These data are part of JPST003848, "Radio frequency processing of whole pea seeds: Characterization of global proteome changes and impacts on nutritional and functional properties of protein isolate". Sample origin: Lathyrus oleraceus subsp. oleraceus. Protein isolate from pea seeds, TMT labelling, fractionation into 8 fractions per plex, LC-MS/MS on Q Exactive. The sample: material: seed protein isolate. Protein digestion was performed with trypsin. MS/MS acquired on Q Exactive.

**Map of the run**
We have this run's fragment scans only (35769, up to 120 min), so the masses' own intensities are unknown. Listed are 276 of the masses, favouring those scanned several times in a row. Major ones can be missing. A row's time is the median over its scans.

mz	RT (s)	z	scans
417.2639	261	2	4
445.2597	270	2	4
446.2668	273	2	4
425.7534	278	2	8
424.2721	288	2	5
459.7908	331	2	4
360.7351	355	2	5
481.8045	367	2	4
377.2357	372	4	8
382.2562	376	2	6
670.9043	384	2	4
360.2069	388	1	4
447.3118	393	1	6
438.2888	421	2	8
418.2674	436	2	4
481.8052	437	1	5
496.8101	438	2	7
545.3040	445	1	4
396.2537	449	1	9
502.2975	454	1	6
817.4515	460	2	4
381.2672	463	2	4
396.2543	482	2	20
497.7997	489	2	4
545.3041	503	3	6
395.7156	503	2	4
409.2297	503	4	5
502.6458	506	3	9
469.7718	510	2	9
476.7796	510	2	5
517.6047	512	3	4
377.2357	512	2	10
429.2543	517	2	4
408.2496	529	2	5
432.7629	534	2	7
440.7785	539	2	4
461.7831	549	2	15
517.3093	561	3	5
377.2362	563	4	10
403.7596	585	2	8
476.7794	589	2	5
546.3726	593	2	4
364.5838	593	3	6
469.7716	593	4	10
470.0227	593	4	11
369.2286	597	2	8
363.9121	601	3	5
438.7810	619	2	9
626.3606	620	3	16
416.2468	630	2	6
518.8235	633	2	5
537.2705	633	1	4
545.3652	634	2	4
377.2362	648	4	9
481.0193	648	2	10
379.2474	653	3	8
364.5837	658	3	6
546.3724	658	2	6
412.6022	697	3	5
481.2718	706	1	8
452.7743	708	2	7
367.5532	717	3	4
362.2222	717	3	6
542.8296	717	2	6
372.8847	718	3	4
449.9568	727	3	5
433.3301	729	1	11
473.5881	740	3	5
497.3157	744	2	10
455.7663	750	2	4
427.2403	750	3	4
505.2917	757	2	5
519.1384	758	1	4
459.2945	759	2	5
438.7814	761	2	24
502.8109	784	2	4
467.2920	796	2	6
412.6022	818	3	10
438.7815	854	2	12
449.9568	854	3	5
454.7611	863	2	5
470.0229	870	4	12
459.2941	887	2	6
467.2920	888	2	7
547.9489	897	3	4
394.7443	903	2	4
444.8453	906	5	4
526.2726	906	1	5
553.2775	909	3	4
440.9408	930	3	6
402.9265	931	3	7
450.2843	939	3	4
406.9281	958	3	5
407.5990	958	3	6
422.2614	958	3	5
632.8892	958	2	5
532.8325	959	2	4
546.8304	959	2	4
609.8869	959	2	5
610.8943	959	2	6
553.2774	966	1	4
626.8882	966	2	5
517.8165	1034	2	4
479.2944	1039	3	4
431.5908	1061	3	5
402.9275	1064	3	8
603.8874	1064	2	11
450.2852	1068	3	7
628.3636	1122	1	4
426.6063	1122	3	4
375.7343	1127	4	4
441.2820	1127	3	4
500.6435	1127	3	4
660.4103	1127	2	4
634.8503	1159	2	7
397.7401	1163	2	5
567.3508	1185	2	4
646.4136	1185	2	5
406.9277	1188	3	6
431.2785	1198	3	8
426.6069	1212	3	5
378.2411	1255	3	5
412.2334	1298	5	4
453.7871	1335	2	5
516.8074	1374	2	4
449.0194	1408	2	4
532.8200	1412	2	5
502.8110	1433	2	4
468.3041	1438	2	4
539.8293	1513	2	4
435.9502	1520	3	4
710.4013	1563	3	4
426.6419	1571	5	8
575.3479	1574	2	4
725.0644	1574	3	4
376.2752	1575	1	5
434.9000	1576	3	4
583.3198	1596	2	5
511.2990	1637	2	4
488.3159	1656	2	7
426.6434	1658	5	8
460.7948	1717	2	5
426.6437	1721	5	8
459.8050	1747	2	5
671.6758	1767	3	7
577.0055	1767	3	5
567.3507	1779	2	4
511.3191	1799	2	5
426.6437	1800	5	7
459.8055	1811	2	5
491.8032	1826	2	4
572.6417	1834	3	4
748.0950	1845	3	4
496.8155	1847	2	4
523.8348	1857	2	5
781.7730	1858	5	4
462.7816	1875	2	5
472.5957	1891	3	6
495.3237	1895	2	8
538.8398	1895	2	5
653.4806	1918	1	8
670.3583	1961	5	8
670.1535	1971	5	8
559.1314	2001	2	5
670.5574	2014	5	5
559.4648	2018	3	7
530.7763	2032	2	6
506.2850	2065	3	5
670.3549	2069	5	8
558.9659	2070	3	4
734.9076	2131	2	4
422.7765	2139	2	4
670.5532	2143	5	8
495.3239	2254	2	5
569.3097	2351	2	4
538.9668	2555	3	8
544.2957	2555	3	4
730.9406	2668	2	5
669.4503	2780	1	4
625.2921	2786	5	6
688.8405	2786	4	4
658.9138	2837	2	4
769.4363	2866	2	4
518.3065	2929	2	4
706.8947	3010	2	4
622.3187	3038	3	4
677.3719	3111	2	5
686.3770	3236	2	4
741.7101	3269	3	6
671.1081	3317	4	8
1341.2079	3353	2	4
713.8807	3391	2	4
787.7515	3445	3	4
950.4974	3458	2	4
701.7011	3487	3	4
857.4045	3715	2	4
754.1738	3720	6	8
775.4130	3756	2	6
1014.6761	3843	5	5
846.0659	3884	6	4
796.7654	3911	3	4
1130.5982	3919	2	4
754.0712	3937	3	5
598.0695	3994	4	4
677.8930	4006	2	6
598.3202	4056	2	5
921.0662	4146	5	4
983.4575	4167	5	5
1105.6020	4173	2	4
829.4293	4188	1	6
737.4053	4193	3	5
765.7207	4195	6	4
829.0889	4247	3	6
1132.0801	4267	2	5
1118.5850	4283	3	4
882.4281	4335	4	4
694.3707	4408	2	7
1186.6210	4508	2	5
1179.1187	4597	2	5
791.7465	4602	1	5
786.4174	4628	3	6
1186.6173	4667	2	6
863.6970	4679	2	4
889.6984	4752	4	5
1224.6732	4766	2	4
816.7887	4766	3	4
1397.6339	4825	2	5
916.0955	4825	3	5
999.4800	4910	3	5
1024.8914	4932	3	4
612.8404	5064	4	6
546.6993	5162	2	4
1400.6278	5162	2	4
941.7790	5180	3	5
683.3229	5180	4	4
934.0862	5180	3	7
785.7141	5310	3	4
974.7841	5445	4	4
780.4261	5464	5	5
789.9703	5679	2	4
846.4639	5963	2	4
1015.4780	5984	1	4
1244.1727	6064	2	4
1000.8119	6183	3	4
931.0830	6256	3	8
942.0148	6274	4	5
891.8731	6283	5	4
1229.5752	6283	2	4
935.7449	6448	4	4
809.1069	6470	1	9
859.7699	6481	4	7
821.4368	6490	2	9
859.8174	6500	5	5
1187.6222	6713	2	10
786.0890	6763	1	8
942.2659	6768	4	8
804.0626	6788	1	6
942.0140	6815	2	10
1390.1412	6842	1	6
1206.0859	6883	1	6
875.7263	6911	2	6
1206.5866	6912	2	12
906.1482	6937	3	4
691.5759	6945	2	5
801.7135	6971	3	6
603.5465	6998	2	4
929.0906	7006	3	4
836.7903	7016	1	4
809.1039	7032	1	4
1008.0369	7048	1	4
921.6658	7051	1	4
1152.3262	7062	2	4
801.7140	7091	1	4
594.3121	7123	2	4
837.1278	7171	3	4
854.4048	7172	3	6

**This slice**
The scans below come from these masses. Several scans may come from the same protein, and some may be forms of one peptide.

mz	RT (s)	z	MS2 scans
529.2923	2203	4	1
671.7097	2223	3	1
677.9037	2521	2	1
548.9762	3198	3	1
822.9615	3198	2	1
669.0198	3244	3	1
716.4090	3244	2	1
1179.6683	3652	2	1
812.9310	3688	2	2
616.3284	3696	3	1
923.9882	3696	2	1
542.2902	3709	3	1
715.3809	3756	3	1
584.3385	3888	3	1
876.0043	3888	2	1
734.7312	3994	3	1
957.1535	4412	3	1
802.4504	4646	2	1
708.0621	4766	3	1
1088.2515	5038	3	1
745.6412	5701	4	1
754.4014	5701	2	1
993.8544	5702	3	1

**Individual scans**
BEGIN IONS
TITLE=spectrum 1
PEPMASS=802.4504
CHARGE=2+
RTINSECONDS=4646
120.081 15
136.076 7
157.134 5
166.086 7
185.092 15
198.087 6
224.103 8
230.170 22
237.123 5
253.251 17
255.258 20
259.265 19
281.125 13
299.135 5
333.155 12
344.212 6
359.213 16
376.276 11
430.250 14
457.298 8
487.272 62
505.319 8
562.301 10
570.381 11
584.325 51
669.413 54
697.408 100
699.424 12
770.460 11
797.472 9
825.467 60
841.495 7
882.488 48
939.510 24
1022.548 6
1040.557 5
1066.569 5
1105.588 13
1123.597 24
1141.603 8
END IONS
Assigned peaks: y1 +F at 166.086; y2 +A at 237.123; b1 +[TMT6plex]-E at 359.213; b2 +A at 430.250; b3 +G at 487.272; b4 +P at 584.325; b5 +I at 697.408; b6 +Q at 825.467; b7 +G at 882.488; b8 +G at 939.510; b9 +T at 1040.557; b10 +T at 1141.603; b9-H2O at 1022.548; b10-H2O at 1123.597; a5 at 669.413; a6 at 797.472; Imm-F at 120.081; whole tag at 230.170
Top hit: [TMT6plex]-EAGPIQGGTTIIAF, 99%

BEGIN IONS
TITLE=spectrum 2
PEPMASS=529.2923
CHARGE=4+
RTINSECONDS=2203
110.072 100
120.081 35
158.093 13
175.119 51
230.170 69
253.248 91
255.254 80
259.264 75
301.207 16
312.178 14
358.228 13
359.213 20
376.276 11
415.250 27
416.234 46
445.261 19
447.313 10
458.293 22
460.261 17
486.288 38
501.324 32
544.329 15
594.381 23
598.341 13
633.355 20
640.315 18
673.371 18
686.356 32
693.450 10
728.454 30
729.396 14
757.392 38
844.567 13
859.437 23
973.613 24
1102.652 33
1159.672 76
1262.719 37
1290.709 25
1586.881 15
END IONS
Assigned peaks: y1 +R at 175.119; y2 +H at 312.178; y5 +AQE at 640.315; b1 +[TMT6plex]-A at 301.207; b4 +VSK[TMT6plex] at 844.567; b5 +E at 973.613; b6 +E at 1102.652; b7 +G at 1159.672; b8 +M at 1290.709; y1-NH3 at 158.093; a8 at 1262.719; Imm-H at 110.072; whole tag at 230.170
Top hit: [TMT6plex]-AVSK[TMT6plex]EEGMALAQEHR, 99%
Further peaks fit a co-eluting peptide: [TMT6plex]-QSVEADINGLRR (3+), giving b2 at 445.261; y4 at 501.324; b3 at 544.329; b4 at 673.371; y6 at 728.454; b6 at 859.437

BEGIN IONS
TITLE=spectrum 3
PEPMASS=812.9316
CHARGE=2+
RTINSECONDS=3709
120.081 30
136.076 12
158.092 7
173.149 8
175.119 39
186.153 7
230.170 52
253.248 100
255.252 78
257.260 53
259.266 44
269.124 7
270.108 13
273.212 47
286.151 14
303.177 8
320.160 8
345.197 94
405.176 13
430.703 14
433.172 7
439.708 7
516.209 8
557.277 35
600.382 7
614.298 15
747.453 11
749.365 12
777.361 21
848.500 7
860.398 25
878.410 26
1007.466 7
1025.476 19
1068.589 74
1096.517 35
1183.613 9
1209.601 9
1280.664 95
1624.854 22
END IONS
Assigned peaks: y1 +R at 175.119; y2 +Q at 303.177; y5 +ALI at 600.382; y6 +F at 747.453; y7 +T at 848.500; y9 +GY at 1068.589; y10 +D at 1183.613; y11 +P at 1280.664; b1 +[TMT6plex]-D at 345.197; b3 +PD at 557.277; b4 +G at 614.298; b5 +Y at 777.361; b6 +T at 878.410; b7 +F at 1025.476; b8 +A at 1096.517; b9 +L at 1209.601; y1-NH3 at 158.092; y2-NH3 at 286.151; b6-H2O at 860.398; b7-H2O at 1007.466; a5 at 749.365; parent at 1624.854; int(PDG) at 270.108; int(TFA) at 320.160; int(PDGY) at 433.172; Imm-F at 120.081; Imm-Y at 136.076; whole tag at 230.170
Top hit: [TMT6plex]-DPDGYTFALIQR, 99%

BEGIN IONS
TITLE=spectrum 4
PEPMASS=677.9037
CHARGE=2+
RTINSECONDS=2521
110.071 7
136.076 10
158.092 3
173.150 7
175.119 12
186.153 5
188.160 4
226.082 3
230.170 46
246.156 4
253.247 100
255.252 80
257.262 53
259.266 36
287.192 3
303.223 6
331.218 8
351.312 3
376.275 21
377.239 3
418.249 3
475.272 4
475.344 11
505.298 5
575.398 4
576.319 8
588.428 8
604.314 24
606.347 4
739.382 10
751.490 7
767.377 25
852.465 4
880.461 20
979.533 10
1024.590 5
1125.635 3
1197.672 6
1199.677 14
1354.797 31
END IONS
Assigned peaks: y1 +K[TMT6plex] at 376.275; y2 +V at 475.344; y3 +L at 588.428; y4 +Y at 751.490; y7 +SGE at 1024.590; b1 +[TMT6plex]-T at 331.218; b2 +S at 418.249; b3 +G at 475.272; b4 +E at 604.314; b5 +Y at 767.377; b6 +L at 880.461; b7 +V at 979.533; a1 at 303.223; a4 at 576.319; a5 at 739.382; a6 at 852.465; parent at 1354.797; Imm-Y at 136.076; whole tag at 230.170
Top hit: [TMT6plex]-TSGEYLVK[TMT6plex], 99%

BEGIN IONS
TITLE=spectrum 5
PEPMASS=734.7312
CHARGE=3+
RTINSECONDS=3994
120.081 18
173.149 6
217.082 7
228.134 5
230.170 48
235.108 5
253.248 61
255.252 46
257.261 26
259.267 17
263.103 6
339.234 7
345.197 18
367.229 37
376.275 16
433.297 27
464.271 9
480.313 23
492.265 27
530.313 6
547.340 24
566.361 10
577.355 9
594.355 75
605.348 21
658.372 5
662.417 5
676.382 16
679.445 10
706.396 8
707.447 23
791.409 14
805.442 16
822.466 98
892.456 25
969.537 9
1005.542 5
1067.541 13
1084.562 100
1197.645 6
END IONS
Assigned peaks: y1 +K[TMT6plex] at 376.275; y2 +G at 433.297; y3 +N at 547.340; y4 +E at 676.382; y5 +D at 791.409; y6 +T at 892.456; y7 +I at 1005.542; b1 +[TMT6plex]-H at 367.229; b2 +L at 480.313; b3 +N at 594.355; b4 +L at 707.447; b5 +D at 822.466; b6 +F at 969.537; b7 +D at 1084.562; b8 +L at 1197.645; b10^2 +IT at 706.396; y3-NH3 at 530.313; y4-H2O at 658.372; b5-NH3 at 805.442; b7-NH3 at 1067.541; a1 at 339.234; a3 at 566.361; a4 at 679.445; int(TD) at 217.082; int(LN) at 228.134; int(DF-CO) at 235.108; int(DF) at 263.103; Imm-F at 120.081; whole tag at 230.170
Top hit: [TMT6plex]-HLNLDFDLITDENGK[TMT6plex], 99%

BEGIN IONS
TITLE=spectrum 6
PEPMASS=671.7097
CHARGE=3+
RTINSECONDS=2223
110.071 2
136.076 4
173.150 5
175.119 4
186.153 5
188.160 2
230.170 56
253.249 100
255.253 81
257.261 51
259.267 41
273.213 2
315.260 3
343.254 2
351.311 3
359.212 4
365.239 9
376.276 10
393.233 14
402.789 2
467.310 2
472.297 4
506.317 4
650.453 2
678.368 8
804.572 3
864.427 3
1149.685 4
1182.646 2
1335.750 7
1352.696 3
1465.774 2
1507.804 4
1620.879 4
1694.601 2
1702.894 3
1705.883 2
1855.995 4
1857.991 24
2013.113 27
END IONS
Assigned peaks: y1 +K[TMT6plex] at 376.276; y3 +AK[TMT6plex] at 804.572; y3^2 at 402.789; y4^2 +E at 467.310; y6 +SE at 1149.685; y8 +GE at 1335.750; y10 +GD at 1507.804; y11 +I at 1620.879; b1 +[TMT6plex]-Y at 393.233; b2 +I at 506.317; b4 +GD at 678.368; b6 +GE at 864.427; a1 at 365.239; parent at 2013.113; Imm-Y at 136.076; whole tag at 230.170
Top hit: [TMT6plex]-YIGDGESEEAK[TMT6plex]K[TMT6plex], 99%

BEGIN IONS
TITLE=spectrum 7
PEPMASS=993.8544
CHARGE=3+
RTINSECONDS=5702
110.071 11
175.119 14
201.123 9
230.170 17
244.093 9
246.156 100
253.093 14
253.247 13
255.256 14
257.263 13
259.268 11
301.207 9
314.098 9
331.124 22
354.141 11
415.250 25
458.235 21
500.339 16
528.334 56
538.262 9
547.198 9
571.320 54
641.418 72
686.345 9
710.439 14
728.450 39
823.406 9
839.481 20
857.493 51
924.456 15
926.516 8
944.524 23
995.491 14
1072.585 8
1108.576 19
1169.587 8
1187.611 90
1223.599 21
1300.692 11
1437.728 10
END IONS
Assigned peaks: y1 +R at 175.119; y2 +A at 246.156; y4 +PD at 458.235; y5 +I at 571.320; y6 +D at 686.345; y7 +H at 823.406; y8 +T at 924.456; y9 +A at 995.491; y10 +L at 1108.576; y11 +D at 1223.599; y13 +TI at 1437.728; b1 +[TMT6plex]-A at 301.207; b2 +N at 415.250; b3 +L at 528.334; b4 +L at 641.418; b5 +S at 728.450; b6 +E at 857.493; b7 +S at 944.524; b8 +Q at 1072.585; b9 +D at 1187.611; b10 +I at 1300.692; b5-H2O at 710.439; b6-H2O at 839.481; b7-H2O at 926.516; a3 at 500.339; int(LS) at 201.123; int(QD) at 244.093; int(HD) at 253.093; int(SQD) at 331.124; int(THD) at 354.141; Imm-H at 110.071; whole tag at 230.170
Top hit: [TMT6plex]-ANLLSESQDILETIDLATHDIPDAR, 99%

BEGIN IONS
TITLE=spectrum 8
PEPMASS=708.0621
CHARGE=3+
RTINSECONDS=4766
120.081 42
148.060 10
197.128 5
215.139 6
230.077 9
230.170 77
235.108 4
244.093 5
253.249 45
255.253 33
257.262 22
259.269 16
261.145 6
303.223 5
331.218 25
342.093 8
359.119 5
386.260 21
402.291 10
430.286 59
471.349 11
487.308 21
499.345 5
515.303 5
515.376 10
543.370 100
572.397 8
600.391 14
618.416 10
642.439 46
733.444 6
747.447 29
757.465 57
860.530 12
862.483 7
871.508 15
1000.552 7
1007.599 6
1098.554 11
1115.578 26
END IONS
Assigned peaks: y1 +E at 148.060; y2 +L at 261.145; y4 +K[TMT6plex]E at 747.447; y5 +L at 860.530; y6 +F at 1007.599; b1 +[TMT6plex]-T at 331.218; b2 +V at 430.286; b3 +L at 543.370; b4 +V at 642.439; b5 +D at 757.465; b6 +N at 871.508; b7 +E at 1000.552; b8 +D at 1115.578; b8-NH3 at 1098.554; a1 at 303.223; a2 at 402.291; a3 at 515.376; int(DN) at 230.077; int(NE) at 244.093; int(DNE) at 359.119; int(LK[TMT6plex]) at 471.349; int(K[TMT6plex]E) at 487.308; int(LK[TMT6plex]E) at 600.391; int(FLK[TMT6plex]) at 618.416; int(DFLK[TMT6plex]) at 733.444; Imm-F at 120.081; whole tag at 230.170
Top hit: [TMT6plex]-TVLVDNEDFLK[TMT6plex]ELE, 99%

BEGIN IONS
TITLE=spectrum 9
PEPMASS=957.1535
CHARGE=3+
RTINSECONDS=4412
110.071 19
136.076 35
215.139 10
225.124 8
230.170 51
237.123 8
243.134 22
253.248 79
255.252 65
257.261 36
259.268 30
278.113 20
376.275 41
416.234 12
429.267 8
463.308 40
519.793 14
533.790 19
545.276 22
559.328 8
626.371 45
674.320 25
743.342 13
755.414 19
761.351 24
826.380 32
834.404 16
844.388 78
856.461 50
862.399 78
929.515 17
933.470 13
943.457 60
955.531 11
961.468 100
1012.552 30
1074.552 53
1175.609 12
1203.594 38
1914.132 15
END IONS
Assigned peaks: y1 +K[TMT6plex] at 376.275; y2 +S at 463.308; y3 +Y at 626.371; y4 +E at 755.414; y5 +T at 856.461; y6 +V at 955.531; y7 +G at 1012.552; y8 +Y at 1175.609; b2 +[TMT6plex]-GE at 416.234; b3 +E at 545.276; b4 +E at 674.320; b5 +S at 761.351; b6 +T at 862.399; b7 +V at 961.468; b8 +L at 1074.552; b9 +E at 1203.594; b5-H2O at 743.342; b6-H2O at 844.388; b7-H2O at 943.457; a6 at 834.404; a7 at 933.470; int(LT) at 215.139; int(LE-H2O) at 225.124; int(LE) at 243.134; int(YN) at 278.113; Imm-Y at 136.076; whole tag at 230.170
Top hit: [TMT6plex]-GEEESTVLELTYNYGVTEYSK[TMT6plex], 99%

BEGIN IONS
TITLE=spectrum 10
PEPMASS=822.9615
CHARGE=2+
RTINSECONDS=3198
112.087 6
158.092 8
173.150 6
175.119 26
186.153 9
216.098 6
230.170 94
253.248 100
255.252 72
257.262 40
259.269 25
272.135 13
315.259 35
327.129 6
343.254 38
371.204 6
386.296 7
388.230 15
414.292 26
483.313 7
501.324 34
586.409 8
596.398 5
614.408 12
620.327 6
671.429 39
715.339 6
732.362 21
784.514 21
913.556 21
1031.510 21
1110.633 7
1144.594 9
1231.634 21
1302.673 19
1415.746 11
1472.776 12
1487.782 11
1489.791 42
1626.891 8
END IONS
Assigned peaks: y1 +R at 175.119; y3 +VN at 388.230; y6 +NTE at 732.362; y9 +GLE at 1031.510; y10 +I at 1144.594; y11 +S at 1231.634; y12 +A at 1302.673; b1 +[TMT6plex]-L at 343.254; b2 +A at 414.292; b3 +S at 501.324; b4 +I at 614.408; b5 +G at 671.429; b6 +L at 784.514; b7 +E at 913.556; y1-NH3 at 158.092; y2-NH3 at 272.135; y3-NH3 at 371.204; y6-NH3 at 715.339; b3-H2O at 483.313; b4-H2O at 596.398; b9-H2O at 1110.633; a1 at 315.259; a2 at 386.296; a4 at 586.409; int(NT) at 216.098; Imm-R-NH3 at 112.087; whole tag at 230.170
Top hit: [TMT6plex]-LASIGLENTEVNR, 99%

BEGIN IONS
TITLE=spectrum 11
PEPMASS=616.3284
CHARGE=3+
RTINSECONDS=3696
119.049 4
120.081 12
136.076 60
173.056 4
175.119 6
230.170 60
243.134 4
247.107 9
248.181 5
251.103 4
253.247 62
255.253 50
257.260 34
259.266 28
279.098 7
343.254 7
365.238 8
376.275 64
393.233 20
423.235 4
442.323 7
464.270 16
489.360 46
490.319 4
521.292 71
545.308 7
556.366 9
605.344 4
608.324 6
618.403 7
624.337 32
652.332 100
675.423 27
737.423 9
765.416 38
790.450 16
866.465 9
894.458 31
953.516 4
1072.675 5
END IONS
Assigned peaks: y1 +K[TMT6plex] at 376.275; y2 +L at 489.360; y3 +E at 618.403; y4 +G at 675.423; y5 +D at 790.450; y6 +Y at 953.516; b1 +[TMT6plex]-Y at 393.233; b2 +A at 464.270; b3 +G at 521.292; b4 +M at 652.332; b5 +L at 765.416; b6 +E at 894.458; a1 at 365.238; a4 at 624.337; a5 at 737.423; a6 at 866.465; int(DG) at 173.056; int(LE) at 243.134; int(YD-CO) at 251.103; int(YD) at 279.098; Imm-Y at 136.076; whole tag at 230.170
Top hit: [TMT6plex]-YAGMLEYDGELK[TMT6plex], 99%

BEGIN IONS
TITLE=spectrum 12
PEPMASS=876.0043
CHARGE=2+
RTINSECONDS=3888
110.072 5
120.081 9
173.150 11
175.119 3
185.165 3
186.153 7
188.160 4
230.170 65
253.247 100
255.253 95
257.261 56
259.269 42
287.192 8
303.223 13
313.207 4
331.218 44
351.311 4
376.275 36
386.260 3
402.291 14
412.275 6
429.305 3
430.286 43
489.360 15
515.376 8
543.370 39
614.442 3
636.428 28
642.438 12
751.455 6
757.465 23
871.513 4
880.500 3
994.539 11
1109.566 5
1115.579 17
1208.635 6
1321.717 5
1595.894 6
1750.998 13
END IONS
Relative to scan 8, the neutral mass is about 371.17 Da lighter. Recurring here: scan 8's b1, b2, b3, b4, b5, b6 and b8. Moved by the same mass: that scan's y4 to 376.275 (y1 here), y5 to 489.360 (y2 here), y6 to 636.428 (y3 here).
Assigned peaks: y1 +K[TMT6plex] at 376.275; y2 +L at 489.360; y3 +F at 636.428; y4 +D at 751.455; y5 +E at 880.500; y6 +N at 994.539; y7 +D at 1109.566; y8 +V at 1208.635; y9 +L at 1321.717; b1 +[TMT6plex]-T at 331.218; b2 +V at 430.286; b3 +L at 543.370; b4 +V at 642.438; b5 +D at 757.465; b6 +N at 871.513; b8 +ED at 1115.579; b2-H2O at 412.275; a1 at 303.223; a2 at 402.291; a3 at 515.376; a4 at 614.442; parent at 1750.998; Imm-F at 120.081; whole tag at 230.170
Top hit: [TMT6plex]-TVLVDNEDFLK[TMT6plex], 99%

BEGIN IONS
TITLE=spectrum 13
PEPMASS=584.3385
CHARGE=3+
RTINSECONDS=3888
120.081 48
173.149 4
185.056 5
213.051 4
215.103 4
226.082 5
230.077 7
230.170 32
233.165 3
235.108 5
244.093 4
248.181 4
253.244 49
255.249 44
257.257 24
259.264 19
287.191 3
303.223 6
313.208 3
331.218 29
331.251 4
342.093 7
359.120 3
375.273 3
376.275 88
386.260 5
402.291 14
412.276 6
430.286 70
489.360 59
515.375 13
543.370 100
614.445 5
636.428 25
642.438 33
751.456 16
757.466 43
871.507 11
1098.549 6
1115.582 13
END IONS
Same neutral mass as scan 12, at another charge and at about the same time. Recurring here: that scan's b4, b5, b6, b8, y1, y2, y3 and y4.
Assigned peaks: y1 +K[TMT6plex] at 376.275; y2 +L at 489.360; y3 +F at 636.428; y4 +D at 751.456; b1 +[TMT6plex]-T at 331.218; b2 +V at 430.286; b3 +L at 543.370; b4 +V at 642.438; b5 +D at 757.466; b6 +N at 871.507; b8 +ED at 1115.582; b2-H2O at 412.276; b8-NH3 at 1098.549; a1 at 303.223; a2 at 402.291; a3 at 515.375; a4 at 614.445; int(VD) at 215.103; int(NE-H2O) at 226.082; int(DN) at 230.077; int(NE) at 244.093; int(DNE) at 359.120; Imm-F at 120.081; whole tag at 230.170
Top hit: [TMT6plex]-TVLVDNEDFLK[TMT6plex], 99%

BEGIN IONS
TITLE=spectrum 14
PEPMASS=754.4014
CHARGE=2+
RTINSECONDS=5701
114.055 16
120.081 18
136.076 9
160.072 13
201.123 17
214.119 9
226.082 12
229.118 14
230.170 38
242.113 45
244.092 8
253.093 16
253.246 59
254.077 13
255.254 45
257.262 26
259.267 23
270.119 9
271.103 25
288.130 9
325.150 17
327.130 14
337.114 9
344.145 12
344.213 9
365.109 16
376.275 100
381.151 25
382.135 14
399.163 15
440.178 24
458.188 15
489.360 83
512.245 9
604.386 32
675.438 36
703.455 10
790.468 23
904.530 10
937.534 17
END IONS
Assigned peaks: y1 +K[TMT6plex] at 376.275; y2 +L at 489.360; y3 +W at 675.438; y4 +D at 790.468; y5 +F at 937.534; b1 +[Acetyl]-A at 114.055; b2 +Q at 242.113; b4 +TD at 458.188; b3-H2O at 325.150; b4-H2O at 440.178; a2 at 214.119; int(DL-CO) at 201.123; int(DL) at 229.118; Imm-F at 120.081; whole tag at 230.170
Top hit: [Acetyl]-AQTDLFDWLK[TMT6plex], 99%

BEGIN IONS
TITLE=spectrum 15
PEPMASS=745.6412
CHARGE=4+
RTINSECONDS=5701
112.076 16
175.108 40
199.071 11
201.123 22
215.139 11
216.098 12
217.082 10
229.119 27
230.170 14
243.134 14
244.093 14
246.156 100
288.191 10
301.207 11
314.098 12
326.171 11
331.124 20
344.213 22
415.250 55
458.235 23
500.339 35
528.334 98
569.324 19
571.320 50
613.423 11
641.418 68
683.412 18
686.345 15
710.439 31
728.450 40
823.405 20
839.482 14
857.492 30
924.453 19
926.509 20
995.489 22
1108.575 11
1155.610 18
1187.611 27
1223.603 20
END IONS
The same neutral mass as scan 7, in a different charge state and at about the same time. The peaks in common include scan 7's y4, y5, y6, y7, y8, y9, y10 and y11.
Assigned peaks: y2 +AR at 246.156; y4 +PD at 458.235; y5 +I at 571.320; y6 +D at 686.345; y7 +H at 823.405; y8 +T at 924.453; y9 +A at 995.489; y10 +L at 1108.575; y11 +D at 1223.603; b1 +[TMT6plex]-A at 301.207; b2 +N at 415.250; b3 +L at 528.334; b4 +L at 641.418; b5 +S at 728.450; b6 +E at 857.492; b9 +SQD at 1187.611; b5-H2O at 710.439; b6-H2O at 839.482; b7-H2O at 926.509; a3 at 500.339; a4 at 613.423; int(SE-H2O) at 199.071; int(LS) at 201.123; int(TI) at 215.139; int(SQ) at 216.098; int(SE) at 217.082; int(DI) at 229.119; int(LE) at 243.134; int(QD) at 244.093; int(DIP) at 326.171; int(SQD) at 331.124; whole tag at 230.170
Top hit: [TMT6plex]-ANLLSESQDILETIDLATHDIPDAR, 99%

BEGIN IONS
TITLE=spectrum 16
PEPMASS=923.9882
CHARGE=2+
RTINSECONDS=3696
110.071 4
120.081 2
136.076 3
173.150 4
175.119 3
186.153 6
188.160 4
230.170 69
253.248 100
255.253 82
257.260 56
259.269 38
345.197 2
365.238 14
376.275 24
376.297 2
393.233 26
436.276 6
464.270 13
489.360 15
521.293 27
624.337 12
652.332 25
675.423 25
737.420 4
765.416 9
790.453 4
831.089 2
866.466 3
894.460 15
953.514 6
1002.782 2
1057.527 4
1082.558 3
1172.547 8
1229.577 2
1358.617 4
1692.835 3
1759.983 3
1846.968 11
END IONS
The same neutral mass as scan 11, in a different charge state and at about the same time. The peaks in common include scan 11's b4, b5, b6, y1, y2, y4, y5 and y6.
Assigned peaks: y1 +K[TMT6plex] at 376.275; y2 +L at 489.360; y4 +GE at 675.423; y5 +D at 790.453; y6 +Y at 953.514; y7 +E at 1082.558; b1 +[TMT6plex]-Y at 393.233; b2 +A at 464.270; b3 +G at 521.293; b4 +M at 652.332; b5 +L at 765.416; b6 +E at 894.460; b7 +Y at 1057.527; b8 +D at 1172.547; b9 +G at 1229.577; b10 +E at 1358.617; a1 at 365.238; a2 at 436.276; a4 at 624.337; a5 at 737.420; a6 at 866.466; parent at 1846.968; Imm-Y at 136.076; whole tag at 230.170
Top hit: [TMT6plex]-YAGMLEYDGELK[TMT6plex], 99%

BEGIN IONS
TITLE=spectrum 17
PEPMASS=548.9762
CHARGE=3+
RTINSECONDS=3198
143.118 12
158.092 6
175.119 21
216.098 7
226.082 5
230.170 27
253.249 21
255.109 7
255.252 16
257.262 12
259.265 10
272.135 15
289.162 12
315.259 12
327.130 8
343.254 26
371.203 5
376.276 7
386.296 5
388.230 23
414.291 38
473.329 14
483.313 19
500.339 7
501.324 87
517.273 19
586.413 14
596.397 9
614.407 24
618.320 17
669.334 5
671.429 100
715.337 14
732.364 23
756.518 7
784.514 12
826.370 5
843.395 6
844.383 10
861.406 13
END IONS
Same neutral mass as scan 10, at another charge and at about the same time. Shared peaks include that scan's b2, b3, b4, b5, b6, y1, y3 and y6.
Assigned peaks: y1 +R at 175.119; y2 +N at 289.162; y3 +V at 388.230; y4 +E at 517.273; y5 +T at 618.320; y6 +N at 732.364; y7 +E at 861.406; b1 +[TMT6plex]-L at 343.254; b2 +A at 414.291; b3 +S at 501.324; b4 +I at 614.407; b5 +G at 671.429; b6 +L at 784.514; y1-NH3 at 158.092; y2-NH3 at 272.135; y3-NH3 at 371.203; y6-NH3 at 715.337; y7-H2O at 843.395; y7-NH3 at 844.383; b3-H2O at 483.313; b4-H2O at 596.397; a1 at 315.259; a2 at 386.296; a3 at 473.329; a4 at 586.413; a6 at 756.518; int(NT) at 216.098; whole tag at 230.170
Top hit: [TMT6plex]-LASIGLENTEVNR, 99%

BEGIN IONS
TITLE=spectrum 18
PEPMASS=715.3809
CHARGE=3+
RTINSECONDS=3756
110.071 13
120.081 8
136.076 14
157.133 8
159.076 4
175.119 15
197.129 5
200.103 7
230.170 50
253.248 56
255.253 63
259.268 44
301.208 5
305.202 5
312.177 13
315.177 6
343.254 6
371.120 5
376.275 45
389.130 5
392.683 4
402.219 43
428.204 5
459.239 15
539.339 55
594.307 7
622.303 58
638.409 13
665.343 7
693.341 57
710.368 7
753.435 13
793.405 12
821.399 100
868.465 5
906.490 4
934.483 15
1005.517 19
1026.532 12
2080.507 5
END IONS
Assigned peaks: y1 +K[TMT6plex] at 376.275; y2 +Y at 539.339; y3 +V at 638.409; y4 +D at 753.435; y5 +D at 868.465; y7 +GT at 1026.532; b2 +[TMT6plex]-GN[Deamidated] at 402.219; b3 +G at 459.239; b4 +Y at 622.303; b5 +A at 693.341; b6 +Q at 821.399; b7 +I at 934.483; b8 +A at 1005.517; a4 at 594.307; a5 at 665.343; a6 at 793.405; a7 at 906.490; int(GT) at 159.076; int(AQ) at 200.103; int(GTDD) at 389.130; Imm-Y at 136.076; whole tag at 230.170
Top hit: [TMT6plex]-GN[Deamidated]GYAQIAIGTDDVYK[TMT6plex], 98%

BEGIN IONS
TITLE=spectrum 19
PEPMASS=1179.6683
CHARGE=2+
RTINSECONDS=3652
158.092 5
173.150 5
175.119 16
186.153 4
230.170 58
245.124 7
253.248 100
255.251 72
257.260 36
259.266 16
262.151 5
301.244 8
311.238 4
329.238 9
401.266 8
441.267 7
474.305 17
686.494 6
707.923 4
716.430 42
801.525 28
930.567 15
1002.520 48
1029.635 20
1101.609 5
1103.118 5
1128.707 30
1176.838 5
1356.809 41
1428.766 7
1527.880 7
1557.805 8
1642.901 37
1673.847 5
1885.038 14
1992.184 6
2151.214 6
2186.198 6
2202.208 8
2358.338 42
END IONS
Assigned peaks: y1 +R at 175.119; y2 +S at 262.151; y4 +LV at 474.305; y6 +IE at 716.430; y9 +GND at 1002.520; y13 at 1428.766; y14 +E at 1557.805; b1 +[TMT6plex]-V at 329.238; b2 +K[TMT6plex] at 686.494; b3 +D at 801.525; b4 +E at 930.567; b5 +V at 1029.635; b6 +V at 1128.707; b8 +LD at 1356.809; b10 +GN at 1527.880; b11 +D at 1642.901; b13 +IE at 1885.038; y1-NH3 at 158.092; y2-NH3 at 245.124; a1 at 301.244; parent at 2358.338; whole tag at 230.170
Top hit: [TMT6plex]-VK[TMT6plex]DEVVLDGNDIELVSR, 99%

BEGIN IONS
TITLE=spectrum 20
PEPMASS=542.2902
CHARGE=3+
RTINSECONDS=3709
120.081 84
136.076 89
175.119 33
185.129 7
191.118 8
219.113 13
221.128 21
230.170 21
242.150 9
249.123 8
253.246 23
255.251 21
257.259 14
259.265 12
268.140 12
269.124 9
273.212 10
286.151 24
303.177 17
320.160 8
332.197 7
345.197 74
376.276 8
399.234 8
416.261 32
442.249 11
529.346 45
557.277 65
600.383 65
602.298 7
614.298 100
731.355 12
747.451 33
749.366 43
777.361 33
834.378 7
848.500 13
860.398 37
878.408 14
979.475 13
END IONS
The same neutral mass as scan 3, in a different charge state and at about the same time. The peaks in common include scan 3's b4, b5, b6, y1, y2, y5, y6 and y7.
Assigned peaks: y1 +R at 175.119; y2 +Q at 303.177; y3 +I at 416.261; y4 +L at 529.346; y5 +A at 600.383; y6 +F at 747.451; y7 +T at 848.500; b1 +[TMT6plex]-D at 345.197; b2 +P at 442.249; b3 +D at 557.277; b4 +G at 614.298; b5 +Y at 777.361; b6 +T at 878.408; y2-NH3 at 286.151; y3-NH3 at 399.234; b6-H2O at 860.398; a5 at 749.366; int(AL) at 185.129; int(FA-CO) at 191.118; int(FA) at 219.113; int(TF-CO) at 221.128; int(IQ) at 242.150; int(TF) at 249.123; int(TFA) at 320.160; int(FAL) at 332.197; Imm-F at 120.081; Imm-Y at 136.076; whole tag at 230.170
Top hit: [TMT6plex]-DPDGYTFALIQR, 99%

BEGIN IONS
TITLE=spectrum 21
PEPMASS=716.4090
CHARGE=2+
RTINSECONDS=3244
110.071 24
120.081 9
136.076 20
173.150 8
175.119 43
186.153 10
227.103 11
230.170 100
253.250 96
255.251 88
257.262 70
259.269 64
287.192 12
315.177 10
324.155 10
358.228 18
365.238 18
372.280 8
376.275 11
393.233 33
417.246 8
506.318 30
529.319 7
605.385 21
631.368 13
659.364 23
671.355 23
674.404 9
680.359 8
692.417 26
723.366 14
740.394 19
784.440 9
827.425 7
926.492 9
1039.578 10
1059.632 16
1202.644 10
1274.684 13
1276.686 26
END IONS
Assigned peaks: y1 +R at 175.119; y3 +IE at 417.246; y6 +PPE at 740.394; y7 +S at 827.425; y8 +V at 926.492; y9 +L at 1039.578; b1 +[TMT6plex]-Y at 393.233; b2 +L at 506.318; b3 +V at 605.385; b4 +S at 692.417; y6-NH3 at 723.366; b4-H2O at 674.404; a1 at 365.238; int(PPE) at 324.155; Imm-Y at 136.076; whole tag at 230.170
Top hit: [TMT6plex]-YLVSPPEIER, 99%

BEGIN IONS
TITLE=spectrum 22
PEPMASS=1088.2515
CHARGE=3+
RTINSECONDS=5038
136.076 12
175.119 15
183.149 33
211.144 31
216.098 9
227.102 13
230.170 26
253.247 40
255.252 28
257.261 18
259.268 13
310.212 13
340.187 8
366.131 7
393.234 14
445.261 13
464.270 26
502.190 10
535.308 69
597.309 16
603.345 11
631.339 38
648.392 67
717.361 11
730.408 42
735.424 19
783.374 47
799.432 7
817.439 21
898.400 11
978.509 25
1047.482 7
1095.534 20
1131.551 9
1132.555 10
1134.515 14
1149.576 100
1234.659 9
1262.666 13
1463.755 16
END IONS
Assigned peaks: y1 +R at 175.119; y5 at 597.309; y7 +GE at 783.374; y8 +D at 898.400; y13 at 1463.755; b1 +[TMT6plex]-Y at 393.234; b2 +A at 464.270; b3 +A at 535.308; b4 +I at 648.392; b5 +S at 735.424; b7 +QD at 978.509; b9 +NG at 1149.576; b10 +L at 1262.666; b9-NH3 at 1132.555; a10 at 1234.659; int(PI-CO) at 183.149; int(PI) at 211.144; int(SQ) at 216.098; int(EP) at 227.102; int(LVP) at 310.212; int(PEI) at 340.187; Imm-Y at 136.076; whole tag at 230.170
Top hit: [TMT6plex]-YAAISQDNGLVPIVEPEILLDGEHGIDR, 90%

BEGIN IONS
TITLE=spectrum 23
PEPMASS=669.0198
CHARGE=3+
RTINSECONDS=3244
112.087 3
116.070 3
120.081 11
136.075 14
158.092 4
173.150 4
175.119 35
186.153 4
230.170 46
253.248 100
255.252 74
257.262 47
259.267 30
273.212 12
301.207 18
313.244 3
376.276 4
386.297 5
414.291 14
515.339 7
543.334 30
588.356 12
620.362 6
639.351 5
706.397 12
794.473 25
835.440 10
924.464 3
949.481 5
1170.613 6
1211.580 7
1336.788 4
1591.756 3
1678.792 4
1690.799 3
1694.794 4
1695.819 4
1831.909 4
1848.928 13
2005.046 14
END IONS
Assigned peaks: y1 +R at 175.119; y4 +K[TMT6plex]FD at 794.473; y7 +NFD at 1170.613; y10 +EYE at 1591.756; b1 +[TMT6plex]-A at 301.207; b2 +L at 414.291; b3 +E at 543.334; b4 +Y at 706.397; b5 +E at 835.440; b6 +N at 949.481; b8 +FD at 1211.580; y1-NH3 at 158.092; a1 at 273.212; a2 at 386.297; a3 at 515.339; parent at 2005.046; int(FDK[TMT6plex]) at 620.362; Imm-R-NH3 at 112.087; Imm-F at 120.081; Imm-Y at 136.075; whole tag at 230.170
Top hit: [TMT6plex]-ALEYENFDK[TMT6plex]FDR, 99%

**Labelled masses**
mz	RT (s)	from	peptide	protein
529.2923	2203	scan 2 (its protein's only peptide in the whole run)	[TMT6plex]-AVSK[TMT6plex]EEGMALAQEHR	Ras- protein RABC2a, variant 2 (A0A9D4WCY3) (rests on one peptide)
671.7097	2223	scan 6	[TMT6plex]-YIGDGESEEAK[TMT6plex]K[TMT6plex]	a variant or close relative of Fructose-bisphosphate aldolase 1, chloroplastic (Q01516)
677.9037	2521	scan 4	[TMT6plex]-TSGEYLVK[TMT6plex]	2,3-bisphosphoglycerate-independent phosphoglycerate mutase (A0A9D5B3P8)
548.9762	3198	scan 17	[TMT6plex]-LASIGLENTEVNR	Fructose-bisphosphate aldolase 1, chloroplastic (Q01516)
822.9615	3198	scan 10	[TMT6plex]-LASIGLENTEVNR	Fructose-bisphosphate aldolase 1, chloroplastic (Q01516)
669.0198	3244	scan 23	[TMT6plex]-ALEYENFDK[TMT6plex]FDR	2,3-bisphosphoglycerate-independent phosphoglycerate mutase (A0A9D5B3P8)
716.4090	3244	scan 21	[TMT6plex]-YLVSPPEIER	2,3-bisphosphoglycerate-independent phosphoglycerate mutase (A0A9D5B3P8)
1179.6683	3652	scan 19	[TMT6plex]-VK[TMT6plex]DEVVLDGNDIELVSR	RPL9
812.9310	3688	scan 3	[TMT6plex]-DPDGYTFALIQR	lactoylglutathione lyase (A0A9D5AMM0)
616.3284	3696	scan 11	[TMT6plex]-YAGMLEYDGELK[TMT6plex]	2,3-bisphosphoglycerate-independent phosphoglycerate mutase (A0A9D5B3P8)
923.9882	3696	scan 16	[TMT6plex]-YAGMLEYDGELK[TMT6plex]	2,3-bisphosphoglycerate-independent phosphoglycerate mutase (A0A9D5B3P8)
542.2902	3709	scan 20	[TMT6plex]-DPDGYTFALIQR	lactoylglutathione lyase (A0A9D5AMM0)
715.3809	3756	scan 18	[TMT6plex]-GN[Deamidated]GYAQIAIGTDDVYK[TMT6plex]	lactoylglutathione lyase (A0A9D5AMM0)
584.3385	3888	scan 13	[TMT6plex]-TVLVDNEDFLK[TMT6plex]	lactoylglutathione lyase (A0A9D5AMM0)
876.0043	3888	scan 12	[TMT6plex]-TVLVDNEDFLK[TMT6plex]	lactoylglutathione lyase (A0A9D5AMM0)
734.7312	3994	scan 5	[TMT6plex]-HLNLDFDLITDENGK[TMT6plex]	RPL9
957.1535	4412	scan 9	[TMT6plex]-GEEESTVLELTYNYGVTEYSK[TMT6plex]	lactoylglutathione lyase (A0A9D5AMM0)
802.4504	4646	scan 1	[TMT6plex]-EAGPIQGGTTIIAF	lactoylglutathione lyase (A0A9D5AMM0)
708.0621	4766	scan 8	[TMT6plex]-TVLVDNEDFLK[TMT6plex]ELE	lactoylglutathione lyase (A0A9D5AMM0)
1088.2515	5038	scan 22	[TMT6plex]-YAAISQDNGLVPIVEPEILLDGEHGIDR	Fructose-bisphosphate aldolase 1, chloroplastic (Q01516)
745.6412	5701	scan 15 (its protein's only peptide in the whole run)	[TMT6plex]-ANLLSESQDILETIDLATHDIPDAR	ATP synthase 24 kDa subunit, mitochondrial (A0A9D4VI41) (rests on one peptide)
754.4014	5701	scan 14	[Acetyl]-AQTDLFDWLK[TMT6plex]	lactoylglutathione lyase (A0A9D5AMM0)
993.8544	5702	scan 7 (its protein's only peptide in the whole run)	[TMT6plex]-ANLLSESQDILETIDLATHDIPDAR	ATP synthase 24 kDa subunit, mitochondrial (A0A9D4VI41) (rests on one peptide)

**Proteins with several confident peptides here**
- Scans 1, 3, 8, 9, 12, 13, 14, 18 and 20: 7 peptides of lactoylglutathione lyase (KIW84_040171, A0A9D5AMM0). These scans cover residues 2-11, 113-126, 129-140, 192-228 and 269-282 of its 282 residues.
- Scans 4, 11, 16, 21 and 23: 4 peptides of 2,3-bisphosphoglycerate-independent phosphoglycerate mutase (KIW84_033850, A0A9D5B3P8). These scans cover residues 296-307, 315-326 and 331-348 of its 558 residues.
- Scans 5 and 19: 2 peptides of Large ribosomal subunit protein uL6 (RPL9, P30707). These scans cover residues 40-54 and 142-158 of its 193 residues.
- Scans 6, 10, 17 and 22: 3 peptides of Fructose-bisphosphate aldolase 1, chloroplastic (Q01516) or of its close relatives.